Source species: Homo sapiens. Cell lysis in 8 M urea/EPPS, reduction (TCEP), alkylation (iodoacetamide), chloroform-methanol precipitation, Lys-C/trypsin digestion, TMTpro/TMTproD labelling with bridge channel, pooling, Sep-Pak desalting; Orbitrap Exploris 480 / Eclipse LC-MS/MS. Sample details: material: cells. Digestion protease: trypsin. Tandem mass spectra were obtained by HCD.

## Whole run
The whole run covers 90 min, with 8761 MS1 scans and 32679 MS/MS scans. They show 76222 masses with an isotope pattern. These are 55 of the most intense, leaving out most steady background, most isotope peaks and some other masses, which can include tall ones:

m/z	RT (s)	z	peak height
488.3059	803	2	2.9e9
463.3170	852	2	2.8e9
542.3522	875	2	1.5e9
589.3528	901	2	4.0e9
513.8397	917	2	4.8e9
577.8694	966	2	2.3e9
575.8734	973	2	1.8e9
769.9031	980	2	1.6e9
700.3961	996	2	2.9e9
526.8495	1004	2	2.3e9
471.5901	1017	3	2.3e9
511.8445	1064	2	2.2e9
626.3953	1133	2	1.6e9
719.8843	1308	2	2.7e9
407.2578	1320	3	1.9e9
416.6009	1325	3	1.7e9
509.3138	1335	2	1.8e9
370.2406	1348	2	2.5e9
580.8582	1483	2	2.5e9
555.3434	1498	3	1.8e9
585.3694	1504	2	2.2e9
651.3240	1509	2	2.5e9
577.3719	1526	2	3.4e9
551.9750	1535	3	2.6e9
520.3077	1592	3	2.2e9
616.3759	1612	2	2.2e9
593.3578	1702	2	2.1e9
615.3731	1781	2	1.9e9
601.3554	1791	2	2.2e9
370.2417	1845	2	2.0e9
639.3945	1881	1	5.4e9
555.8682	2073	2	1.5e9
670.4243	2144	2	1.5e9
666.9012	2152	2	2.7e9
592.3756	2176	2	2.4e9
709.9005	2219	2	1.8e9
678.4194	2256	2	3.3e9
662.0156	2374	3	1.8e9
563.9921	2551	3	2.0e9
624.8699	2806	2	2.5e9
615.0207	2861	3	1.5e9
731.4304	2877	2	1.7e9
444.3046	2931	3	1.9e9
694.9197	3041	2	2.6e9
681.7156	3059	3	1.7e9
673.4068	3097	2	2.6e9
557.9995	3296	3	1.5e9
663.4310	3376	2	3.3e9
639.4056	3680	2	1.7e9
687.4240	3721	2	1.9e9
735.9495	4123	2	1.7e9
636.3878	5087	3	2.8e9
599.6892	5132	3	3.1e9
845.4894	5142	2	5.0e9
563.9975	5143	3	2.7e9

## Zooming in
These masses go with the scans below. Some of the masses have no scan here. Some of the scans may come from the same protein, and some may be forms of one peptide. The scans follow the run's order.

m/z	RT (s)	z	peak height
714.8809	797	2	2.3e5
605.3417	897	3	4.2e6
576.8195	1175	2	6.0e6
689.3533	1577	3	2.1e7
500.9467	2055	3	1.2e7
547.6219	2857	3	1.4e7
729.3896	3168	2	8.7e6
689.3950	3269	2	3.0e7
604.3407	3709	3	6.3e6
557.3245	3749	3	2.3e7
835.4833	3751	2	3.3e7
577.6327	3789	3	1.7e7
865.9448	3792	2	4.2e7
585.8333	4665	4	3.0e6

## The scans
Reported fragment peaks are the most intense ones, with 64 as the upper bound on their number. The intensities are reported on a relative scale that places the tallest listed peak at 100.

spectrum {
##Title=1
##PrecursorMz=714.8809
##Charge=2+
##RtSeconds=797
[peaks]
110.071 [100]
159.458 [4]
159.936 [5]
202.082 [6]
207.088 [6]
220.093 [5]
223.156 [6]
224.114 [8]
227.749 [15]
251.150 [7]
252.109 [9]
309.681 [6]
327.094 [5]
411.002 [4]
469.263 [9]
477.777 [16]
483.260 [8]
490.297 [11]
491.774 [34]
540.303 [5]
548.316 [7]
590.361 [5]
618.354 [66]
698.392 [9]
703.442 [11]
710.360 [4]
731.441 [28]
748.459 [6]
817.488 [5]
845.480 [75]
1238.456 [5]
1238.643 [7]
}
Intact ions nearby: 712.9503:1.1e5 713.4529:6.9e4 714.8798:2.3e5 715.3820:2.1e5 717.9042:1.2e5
Top candidate: [TMTpro]-ANQINHINSN
Estimated confidence: almost certain, 99%
Lower-ranked matches: none in contention
Fragment matches: 110.07 = imm(H); 202.08 = y2-H2O; 220.09 = y2; 223.16 = int. HI-CO; 224.11 = int. NH-CO; 251.15 = int. HI; 252.11 = int. NH; 483.26 = b6-NH3 2+; 490.30 = b2; 491.77 = b6 2+; 548.32 = b7 2+; 590.36 = a3; 618.35 = b3; 703.44 = a4; 731.44 = b4; 817.49 = a5; 845.48 = b5

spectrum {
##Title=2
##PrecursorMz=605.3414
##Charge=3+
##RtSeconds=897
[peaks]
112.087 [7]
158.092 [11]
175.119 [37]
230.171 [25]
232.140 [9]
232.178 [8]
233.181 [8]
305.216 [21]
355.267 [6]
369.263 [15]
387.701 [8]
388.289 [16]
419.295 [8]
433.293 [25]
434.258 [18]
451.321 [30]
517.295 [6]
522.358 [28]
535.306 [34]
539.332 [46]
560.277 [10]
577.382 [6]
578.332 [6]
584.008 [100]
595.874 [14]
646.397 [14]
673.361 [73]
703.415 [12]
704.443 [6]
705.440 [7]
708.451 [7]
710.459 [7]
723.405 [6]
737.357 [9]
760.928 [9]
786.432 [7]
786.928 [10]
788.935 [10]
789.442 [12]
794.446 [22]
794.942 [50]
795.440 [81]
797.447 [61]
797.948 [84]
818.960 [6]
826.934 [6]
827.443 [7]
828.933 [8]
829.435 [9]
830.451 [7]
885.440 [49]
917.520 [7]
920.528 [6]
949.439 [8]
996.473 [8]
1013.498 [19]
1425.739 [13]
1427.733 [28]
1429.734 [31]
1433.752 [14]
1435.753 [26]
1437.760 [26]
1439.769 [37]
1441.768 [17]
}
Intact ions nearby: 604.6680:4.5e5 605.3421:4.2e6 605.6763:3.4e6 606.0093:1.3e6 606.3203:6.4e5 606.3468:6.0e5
Top candidate: [TMTpro]-K[TMTpro]QPDITNSM[Oxidation]R
Estimated confidence: highly likely, 90%
Lower-ranked matches: none in contention
Fragment matches: 112.09 = imm(R-NH3); 158.09 = y1-NH3; 175.12 = y1; 305.22 = whole tag; 369.26 = b1 2+; 433.29 = b2 2+; 539.33 = b4 2+; 560.28 = y5-CH4SO; 584.01 = precursor-CH4SO 3+; 595.87 = b5 2+; 646.40 = b6 2+; 673.36 = y6-CH4SO; 703.42 = b7 2+; 737.36 = y6; 885.44 = y8-CH4SO; 949.44 = y8; 1013.50 = y9-CH4SO

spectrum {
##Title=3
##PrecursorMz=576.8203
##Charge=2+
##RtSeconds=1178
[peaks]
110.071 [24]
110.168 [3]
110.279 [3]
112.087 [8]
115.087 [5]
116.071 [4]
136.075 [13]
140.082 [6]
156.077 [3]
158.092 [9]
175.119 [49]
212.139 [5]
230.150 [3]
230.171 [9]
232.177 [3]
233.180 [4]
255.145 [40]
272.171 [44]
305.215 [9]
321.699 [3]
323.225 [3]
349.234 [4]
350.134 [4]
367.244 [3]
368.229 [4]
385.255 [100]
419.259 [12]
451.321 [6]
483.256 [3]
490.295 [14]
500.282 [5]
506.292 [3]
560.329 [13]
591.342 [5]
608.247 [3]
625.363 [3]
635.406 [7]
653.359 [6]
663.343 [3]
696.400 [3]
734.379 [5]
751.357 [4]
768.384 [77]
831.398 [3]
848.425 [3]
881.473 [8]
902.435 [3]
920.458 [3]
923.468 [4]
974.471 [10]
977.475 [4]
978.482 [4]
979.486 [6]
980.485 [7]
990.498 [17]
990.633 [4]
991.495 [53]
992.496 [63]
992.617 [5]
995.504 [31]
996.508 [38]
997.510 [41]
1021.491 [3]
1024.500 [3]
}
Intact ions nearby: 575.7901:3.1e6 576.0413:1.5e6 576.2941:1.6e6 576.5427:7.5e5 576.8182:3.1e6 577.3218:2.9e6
Top candidate: [TMTpro]-NAYDIPR
Estimated confidence: more likely than not, 80%
Lower-ranked matches: [TMTpro]-NAYDLPR [less likely, 15%]
These differ only by I and L, which have the same mass.
Fragment matches (top candidate): 112.09 = imm(R-NH3); 136.08 = imm(Y); 158.09 = y1-NH3; 175.12 = y1; 255.15 = y2-NH3; 272.17 = y2; 305.22 = whole tag; 350.13 = int. AYD; 367.24 = y3-H2O; 368.23 = y3-NH3; 385.26 = y3; 419.26 = b1; 483.26 = y4-NH3; 490.30 = b2; 500.28 = y4; 625.36 = a3; 653.36 = b3; 663.34 = y5; 734.38 = y6; 751.36 = b4-NH3; 768.38 = b4; 881.47 = b5

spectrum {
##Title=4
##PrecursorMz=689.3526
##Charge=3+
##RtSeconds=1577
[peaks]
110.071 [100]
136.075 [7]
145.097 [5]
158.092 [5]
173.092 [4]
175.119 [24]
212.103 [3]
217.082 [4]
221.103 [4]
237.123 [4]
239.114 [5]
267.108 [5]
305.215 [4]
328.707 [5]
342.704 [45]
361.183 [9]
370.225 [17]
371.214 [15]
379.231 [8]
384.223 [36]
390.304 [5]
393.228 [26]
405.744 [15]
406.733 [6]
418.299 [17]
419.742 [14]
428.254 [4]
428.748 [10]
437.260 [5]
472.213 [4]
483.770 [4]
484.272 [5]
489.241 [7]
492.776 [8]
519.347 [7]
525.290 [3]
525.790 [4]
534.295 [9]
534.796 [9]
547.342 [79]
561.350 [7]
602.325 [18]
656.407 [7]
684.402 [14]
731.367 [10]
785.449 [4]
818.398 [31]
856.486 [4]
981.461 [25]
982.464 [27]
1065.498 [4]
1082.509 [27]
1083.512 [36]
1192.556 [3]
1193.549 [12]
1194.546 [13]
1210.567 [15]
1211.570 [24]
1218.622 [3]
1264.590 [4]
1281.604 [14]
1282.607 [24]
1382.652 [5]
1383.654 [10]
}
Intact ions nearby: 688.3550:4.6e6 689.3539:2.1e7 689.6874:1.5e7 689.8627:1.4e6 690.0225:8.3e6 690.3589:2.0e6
Top candidate: [TMTpro]-LEHTAQTYSELQGER
Estimated confidence: almost certain, 99%
Lower-ranked matches: none in contention
Fragment matches: 110.07 = imm(H); 136.08 = imm(Y); 145.10 = int. TA-CO; 158.09 = y1-NH3; 173.09 = int. TA; 175.12 = y1; 217.08 = int. SE; 221.10 = int. HT-H2O; 239.11 = int. HT; 267.11 = int. EH; 305.22 = whole tag; 342.70 = b3 2+; 361.18 = y3; 384.22 = b4-H2O 2+; 390.30 = a1; 393.23 = b4 2+; 418.30 = b1; 419.74 = b5-H2O 2+; 428.75 = b5 2+; 472.21 = y4-NH3; 483.77 = b6-H2O 2+; 484.27 = b6-H2O 2+ isotope; 489.24 = y4; 492.78 = b6 2+; 519.35 = a2; 534.30 = b7-H2O 2+; 534.80 = b7-H2O 2+ isotope; 547.34 = b2; 602.33 = y5; 656.41 = a3; 684.40 = b3; 731.37 = y6; 785.45 = b4; 818.40 = y7; 856.49 = b5; 981.46 = y8; 982.46 = y8 isotope; 1082.51 = y9; 1083.51 = y9 isotope; 1192.56 = y10-H2O; 1193.55 = y10-NH3; 1194.55 = y10-NH3 isotope; 1210.57 = y10; 1264.59 = y11-NH3; 1281.60 = y11; 1382.65 = y12

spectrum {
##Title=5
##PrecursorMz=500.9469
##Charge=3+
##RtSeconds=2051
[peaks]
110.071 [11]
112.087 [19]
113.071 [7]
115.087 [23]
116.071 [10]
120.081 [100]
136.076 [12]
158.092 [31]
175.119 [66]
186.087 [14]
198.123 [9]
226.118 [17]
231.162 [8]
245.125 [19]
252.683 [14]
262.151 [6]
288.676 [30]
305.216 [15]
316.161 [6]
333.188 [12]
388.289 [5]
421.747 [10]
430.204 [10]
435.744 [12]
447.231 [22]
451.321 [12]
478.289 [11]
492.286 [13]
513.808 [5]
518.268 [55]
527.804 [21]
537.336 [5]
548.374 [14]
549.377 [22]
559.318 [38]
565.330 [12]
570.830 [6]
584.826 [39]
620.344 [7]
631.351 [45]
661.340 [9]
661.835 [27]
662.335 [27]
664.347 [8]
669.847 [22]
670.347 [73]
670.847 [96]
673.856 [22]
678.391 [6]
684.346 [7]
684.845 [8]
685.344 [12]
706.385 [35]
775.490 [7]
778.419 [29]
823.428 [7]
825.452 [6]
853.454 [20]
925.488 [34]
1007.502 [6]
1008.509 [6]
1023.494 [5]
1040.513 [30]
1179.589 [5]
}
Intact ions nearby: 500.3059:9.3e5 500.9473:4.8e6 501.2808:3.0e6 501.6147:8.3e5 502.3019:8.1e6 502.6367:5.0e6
Top candidate: [TMTpro]-RDFFLANASR
Estimated confidence: almost certain, 99%
Lower-ranked matches: none in contention
Fragment matches: 112.09 = imm(R-NH3); 120.08 = imm(F); 158.09 = y1-NH3; 175.12 = y1; 186.09 = int. AN; 231.16 = b1 2+; 245.13 = y2-NH3; 262.15 = y2; 288.68 = b2 2+; 305.22 = whole tag; 316.16 = y3-NH3; 333.19 = y3; 430.20 = y4-NH3; 435.74 = b4 2+; 447.23 = y4; 492.29 = b5 2+; 518.27 = y5; 527.80 = b6 2+; 559.32 = b2-NH3; 584.83 = b7 2+; 620.34 = b8 2+; 631.35 = y6; 706.39 = b3-NH3; 778.42 = y7; 853.45 = b4-NH3; 925.49 = y8; 1023.49 = y9-NH3; 1040.51 = y9

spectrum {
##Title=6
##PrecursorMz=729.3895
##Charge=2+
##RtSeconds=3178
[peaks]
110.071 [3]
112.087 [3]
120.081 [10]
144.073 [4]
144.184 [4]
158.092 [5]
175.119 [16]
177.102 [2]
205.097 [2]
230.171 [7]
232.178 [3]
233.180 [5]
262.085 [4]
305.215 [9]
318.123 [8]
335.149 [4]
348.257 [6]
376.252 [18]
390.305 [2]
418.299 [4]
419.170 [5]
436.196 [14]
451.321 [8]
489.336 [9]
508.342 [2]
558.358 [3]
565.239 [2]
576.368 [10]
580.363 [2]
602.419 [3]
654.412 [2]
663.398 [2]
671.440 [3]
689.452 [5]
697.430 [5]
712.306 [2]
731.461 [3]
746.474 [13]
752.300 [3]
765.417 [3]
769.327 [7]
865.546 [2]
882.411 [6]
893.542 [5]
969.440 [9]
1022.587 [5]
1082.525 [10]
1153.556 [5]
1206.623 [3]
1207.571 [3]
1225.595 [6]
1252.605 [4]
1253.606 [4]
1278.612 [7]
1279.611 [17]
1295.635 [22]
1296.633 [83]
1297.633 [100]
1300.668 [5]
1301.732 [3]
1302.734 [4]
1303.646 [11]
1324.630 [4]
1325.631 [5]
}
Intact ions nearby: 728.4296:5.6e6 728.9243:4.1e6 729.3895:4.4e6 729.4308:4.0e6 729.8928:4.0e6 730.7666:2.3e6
Top candidate: [TMTpro]-ALSIGFETC[Carbamidomethyl]R
Estimated confidence: almost certain, 99%
Lower-ranked matches: none in contention
Fragment matches: 112.09 = imm(R-NH3); 120.08 = imm(F); 158.09 = y1-NH3; 175.12 = y1; 305.22 = whole tag; 318.12 = y2-NH3; 335.15 = y2; 348.26 = a1; 376.25 = b1; 419.17 = y3-NH3; 436.20 = y3; 489.34 = b2; 558.36 = b3-H2O; 565.24 = y4; 576.37 = b3; 671.44 = b4-H2O; 689.45 = b4; 712.31 = y5; 746.47 = b5; 752.30 = y6-NH3; 769.33 = y6; 865.55 = a6; 882.41 = y7; 893.54 = b6; 969.44 = y8; 1022.59 = b7; 1082.53 = y9

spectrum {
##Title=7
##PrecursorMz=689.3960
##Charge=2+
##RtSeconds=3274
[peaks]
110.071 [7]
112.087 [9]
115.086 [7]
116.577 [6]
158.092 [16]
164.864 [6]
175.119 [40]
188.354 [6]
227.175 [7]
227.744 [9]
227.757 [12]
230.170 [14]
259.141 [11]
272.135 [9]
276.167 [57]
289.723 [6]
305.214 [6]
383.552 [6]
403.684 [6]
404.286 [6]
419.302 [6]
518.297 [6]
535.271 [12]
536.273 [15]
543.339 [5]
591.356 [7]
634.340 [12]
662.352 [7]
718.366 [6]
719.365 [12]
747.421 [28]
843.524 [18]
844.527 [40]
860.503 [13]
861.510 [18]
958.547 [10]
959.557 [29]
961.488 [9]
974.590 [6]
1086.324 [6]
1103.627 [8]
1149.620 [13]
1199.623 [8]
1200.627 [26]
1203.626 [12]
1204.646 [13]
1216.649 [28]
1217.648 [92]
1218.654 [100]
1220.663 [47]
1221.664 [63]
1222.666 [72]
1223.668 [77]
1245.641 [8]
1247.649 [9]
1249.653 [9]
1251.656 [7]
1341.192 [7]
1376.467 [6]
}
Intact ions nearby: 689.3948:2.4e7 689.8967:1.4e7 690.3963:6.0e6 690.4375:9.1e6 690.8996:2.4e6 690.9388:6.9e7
Top candidate: [TMTpro]-DDVLLLETR
Estimated confidence: highly likely, 90%
Lower-ranked matches: none in contention
Fragment matches: 112.09 = imm(R-NH3); 158.09 = y1-NH3; 175.12 = y1; 259.14 = y2-NH3; 276.17 = y2; 305.21 = whole tag; 518.30 = y4; 535.27 = b2; 634.34 = b3; 747.42 = b4; 843.52 = y7; 860.50 = b5; 958.55 = y8

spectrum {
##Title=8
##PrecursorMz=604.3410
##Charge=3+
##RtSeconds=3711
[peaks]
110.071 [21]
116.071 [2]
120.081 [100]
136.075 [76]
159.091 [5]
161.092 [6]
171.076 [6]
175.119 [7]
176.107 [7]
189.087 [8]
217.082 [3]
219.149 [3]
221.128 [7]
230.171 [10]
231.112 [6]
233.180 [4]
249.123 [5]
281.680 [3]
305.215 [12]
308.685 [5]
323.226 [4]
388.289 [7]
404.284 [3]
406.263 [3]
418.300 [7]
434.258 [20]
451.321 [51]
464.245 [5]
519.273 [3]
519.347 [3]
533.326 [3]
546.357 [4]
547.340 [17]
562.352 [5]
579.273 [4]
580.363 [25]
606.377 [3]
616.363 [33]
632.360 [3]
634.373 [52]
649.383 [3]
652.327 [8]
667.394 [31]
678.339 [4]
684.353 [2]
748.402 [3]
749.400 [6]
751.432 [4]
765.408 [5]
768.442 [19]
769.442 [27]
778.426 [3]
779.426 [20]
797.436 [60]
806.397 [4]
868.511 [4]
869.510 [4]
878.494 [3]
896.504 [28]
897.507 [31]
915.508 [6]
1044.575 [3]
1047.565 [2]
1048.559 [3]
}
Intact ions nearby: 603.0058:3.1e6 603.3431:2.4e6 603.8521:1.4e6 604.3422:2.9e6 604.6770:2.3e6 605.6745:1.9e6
Top candidate: [TMTpro]-EISYVFTSEK[TMTpro]
Estimated confidence: almost certain, 99%
Lower-ranked matches: none in contention
Fragment matches: 120.08 = imm(F); 136.08 = imm(Y); 161.09 = int. TS-CO; 171.08 = int. TS-H2O; 189.09 = int. TS; 217.08 = int. SE; 221.13 = int. FT-CO; 231.11 = int. FT-H2O; 249.12 = int. FT; 281.68 = y2-H2O 2+; 305.22 = whole tag; 406.26 = a1; 434.26 = b1; 451.32 = y1; 519.35 = a2; 547.34 = b2; 562.35 = y2-H2O; 580.36 = y2; 606.38 = a3; 616.36 = b3-H2O; 634.37 = b3; 649.38 = y3-H2O; 667.39 = y3; 768.44 = y4; 769.44 = a4; 779.43 = b4-H2O; 797.44 = b4; 868.51 = a5; 869.51 = a5 isotope; 878.49 = b5-H2O; 896.50 = b5; 897.51 = y5-H2O; 915.51 = y5

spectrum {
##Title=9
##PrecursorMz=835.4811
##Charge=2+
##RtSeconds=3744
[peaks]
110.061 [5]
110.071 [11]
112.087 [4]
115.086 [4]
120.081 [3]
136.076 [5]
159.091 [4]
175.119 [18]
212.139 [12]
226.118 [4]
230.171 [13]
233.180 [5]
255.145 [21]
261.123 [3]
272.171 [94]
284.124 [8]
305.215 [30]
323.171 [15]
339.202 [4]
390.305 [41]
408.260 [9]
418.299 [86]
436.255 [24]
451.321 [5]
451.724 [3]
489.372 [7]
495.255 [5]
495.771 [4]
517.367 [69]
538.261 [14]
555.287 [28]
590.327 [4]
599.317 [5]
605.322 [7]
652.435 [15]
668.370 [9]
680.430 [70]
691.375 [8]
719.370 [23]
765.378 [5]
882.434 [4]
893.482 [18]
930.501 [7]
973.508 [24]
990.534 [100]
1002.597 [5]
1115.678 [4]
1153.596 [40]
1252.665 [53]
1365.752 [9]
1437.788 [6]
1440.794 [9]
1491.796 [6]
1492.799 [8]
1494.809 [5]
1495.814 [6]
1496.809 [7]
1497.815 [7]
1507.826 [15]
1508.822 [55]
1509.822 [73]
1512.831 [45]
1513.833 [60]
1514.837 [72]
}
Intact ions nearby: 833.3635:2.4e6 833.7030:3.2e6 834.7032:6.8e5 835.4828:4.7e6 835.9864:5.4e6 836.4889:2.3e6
Top candidate: [TMTpro]-IVYPPQLPGEPR
Estimated confidence: almost certain, 99%
Lower-ranked matches: none in contention
Fragment matches: 112.09 = imm(R-NH3); 136.08 = imm(Y); 175.12 = y1; 226.12 = int. PQ; 255.15 = y2-NH3; 261.12 = int. YP; 272.17 = y2; 284.12 = int. PGE; 305.22 = whole tag; 323.17 = int. PPQ; 339.20 = int. PQL; 390.31 = a1; 418.30 = b1; 436.26 = int. PPQL; 489.37 = a2; 495.77 = y9 2+; 517.37 = b2; 538.26 = y5-NH3; 555.29 = y5; 590.33 = int. PPQLPG; 652.44 = a3; 668.37 = y6; 680.43 = b3; 893.48 = y8; 973.51 = y9-NH3; 990.53 = y9; 1002.60 = b6; 1115.68 = b7; 1153.60 = y10; 1252.67 = y11

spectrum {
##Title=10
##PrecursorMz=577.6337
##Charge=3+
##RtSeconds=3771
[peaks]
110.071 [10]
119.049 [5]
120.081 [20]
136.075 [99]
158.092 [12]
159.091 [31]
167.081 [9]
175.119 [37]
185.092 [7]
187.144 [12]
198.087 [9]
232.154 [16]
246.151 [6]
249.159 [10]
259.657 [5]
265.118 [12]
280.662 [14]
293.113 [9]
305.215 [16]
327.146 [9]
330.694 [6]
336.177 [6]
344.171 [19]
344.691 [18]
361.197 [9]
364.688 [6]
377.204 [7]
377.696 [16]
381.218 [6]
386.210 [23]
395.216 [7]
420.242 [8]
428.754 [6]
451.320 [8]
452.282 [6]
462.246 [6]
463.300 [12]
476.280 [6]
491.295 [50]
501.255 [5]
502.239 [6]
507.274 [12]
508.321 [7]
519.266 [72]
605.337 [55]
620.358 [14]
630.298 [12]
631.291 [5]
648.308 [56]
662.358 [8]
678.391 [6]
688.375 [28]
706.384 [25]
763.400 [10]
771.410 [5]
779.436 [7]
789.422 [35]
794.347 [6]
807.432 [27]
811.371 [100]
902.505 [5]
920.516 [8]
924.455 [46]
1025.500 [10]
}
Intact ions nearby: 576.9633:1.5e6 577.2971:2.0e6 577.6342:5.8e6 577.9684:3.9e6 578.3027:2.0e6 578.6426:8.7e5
Top candidate: [TMTpro]-WNTTLYEGTWR
Estimated confidence: almost certain, 99%
Lower-ranked matches: none in contention
Fragment matches: 136.08 = imm(Y); 158.09 = y1-NH3; 159.09 = imm(W); 175.12 = y1; 265.12 = int. YE-CO; 293.11 = int. YE; 305.22 = whole tag; 344.17 = y2-NH3; 361.20 = y2; 462.25 = y3; 463.30 = a1; 491.30 = b1; 501.26 = y4-H2O; 502.24 = y4-NH3; 519.27 = y4; 605.34 = b2; 630.30 = y5-H2O; 648.31 = y5; 678.39 = a3; 688.38 = b3-H2O; 706.38 = b3; 779.44 = a4; 789.42 = b4-H2O; 794.35 = y6-NH3; 807.43 = b4; 811.37 = y6; 902.51 = b5-H2O; 920.52 = b5; 924.46 = y7; 1025.50 = y8

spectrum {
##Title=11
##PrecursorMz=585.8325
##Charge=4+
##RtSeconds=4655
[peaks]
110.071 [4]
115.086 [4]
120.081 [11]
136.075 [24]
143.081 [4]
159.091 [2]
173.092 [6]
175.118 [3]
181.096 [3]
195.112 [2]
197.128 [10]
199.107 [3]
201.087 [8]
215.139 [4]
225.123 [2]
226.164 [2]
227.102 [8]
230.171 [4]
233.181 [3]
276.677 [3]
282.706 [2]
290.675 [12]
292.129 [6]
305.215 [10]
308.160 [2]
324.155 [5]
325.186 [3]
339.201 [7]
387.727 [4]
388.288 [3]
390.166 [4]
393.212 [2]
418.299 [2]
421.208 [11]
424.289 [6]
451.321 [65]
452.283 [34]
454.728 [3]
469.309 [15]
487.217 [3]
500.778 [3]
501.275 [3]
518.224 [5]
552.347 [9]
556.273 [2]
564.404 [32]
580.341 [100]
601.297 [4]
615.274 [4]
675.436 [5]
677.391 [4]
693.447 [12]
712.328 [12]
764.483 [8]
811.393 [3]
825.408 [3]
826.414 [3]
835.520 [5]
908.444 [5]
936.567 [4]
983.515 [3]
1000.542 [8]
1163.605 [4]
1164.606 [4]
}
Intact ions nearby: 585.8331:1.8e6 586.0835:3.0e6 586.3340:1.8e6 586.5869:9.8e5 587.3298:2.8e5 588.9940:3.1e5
Top candidate: [TMTpro]-FQPPPEYQLTAAELK[TMTpro]
Estimated confidence: almost certain, 99%
Lower-ranked matches: none in contention
Fragment matches: 115.09 = int. AA-CO; 120.08 = imm(F); 136.08 = imm(Y); 143.08 = int. AA; 173.09 = int. TA; 195.11 = int. PP; 197.13 = int. LT-H2O; 199.11 = int. PE-CO; 201.09 = int. AE; 215.14 = int. LT; 226.16 = y1 2+; 227.10 = int. PE; 282.71 = y2 2+; 292.13 = int. YQ; 305.22 = whole tag; 324.16 = int. PPE; 390.17 = int. PEY; 421.21 = int. PPPE; 424.29 = a1; 451.32 = y1; 452.28 = b1; 487.22 = int. PPEY; 518.22 = int. PEYQ; 552.35 = a2; 564.40 = y2; 580.34 = b2; 615.27 = int. PPEYQ; 675.44 = y3-H2O; 677.39 = b3; 693.45 = y3; 712.33 = int. PPPEYQ; 764.48 = y4; 835.52 = y5; 936.57 = y6; 983.52 = b6-NH3; 1000.54 = b6; 1163.61 = b7; 1164.61 = b7 isotope

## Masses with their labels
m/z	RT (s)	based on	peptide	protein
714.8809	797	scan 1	[TMTpro]-ANQINHINSN	INTS6
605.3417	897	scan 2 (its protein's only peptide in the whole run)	[TMTpro]-K[TMTpro]QPDITNSM[Oxidation]R	CCNA2 (rests on one peptide)
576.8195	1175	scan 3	[TMTpro]-NAYDIPR (I or L uncertain)	INTS6 (or a close relative)
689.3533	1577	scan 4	[TMTpro]-LEHTAQTYSELQGER	UBR5
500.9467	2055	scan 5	[TMTpro]-RDFFLANASR	CAPN1
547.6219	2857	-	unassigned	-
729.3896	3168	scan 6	[TMTpro]-ALSIGFETC[Carbamidomethyl]R	CD44
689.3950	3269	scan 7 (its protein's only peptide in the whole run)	[TMTpro]-DDVLLLETR	IL17RC (rests on one peptide)
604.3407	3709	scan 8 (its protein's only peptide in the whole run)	[TMTpro]-EISYVFTSEK[TMTpro]	SHPRH (rests on one peptide)
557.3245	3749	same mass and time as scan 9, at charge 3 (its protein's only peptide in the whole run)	[TMTpro]-IVYPPQLPGEPR	MRPL22 (rests on one peptide)
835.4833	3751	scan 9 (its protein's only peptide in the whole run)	[TMTpro]-IVYPPQLPGEPR	MRPL22 (rests on one peptide)
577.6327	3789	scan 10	[TMTpro]-WNTTLYEGTWR	CAPN1
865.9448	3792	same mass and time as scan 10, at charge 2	[TMTpro]-WNTTLYEGTWR	CAPN1
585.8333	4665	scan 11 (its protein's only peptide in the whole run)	[TMTpro]-FQPPPEYQLTAAELK[TMTpro]	BEND3 (rests on one peptide)

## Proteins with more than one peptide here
- Scans 1 and 3: 2 peptides of Integrator complex subunit 6 (INTS6, Q9UL03). These scans cover residues 543-549 and 878-887 of its 887 residues. 1 of the peptides could also come from a close relative.
- Scans 5 and 10: 2 peptides of Calpain-1 catalytic subunit (CAPN1, P07384). These scans cover residues 366-376 and 462-471 of its 714 residues.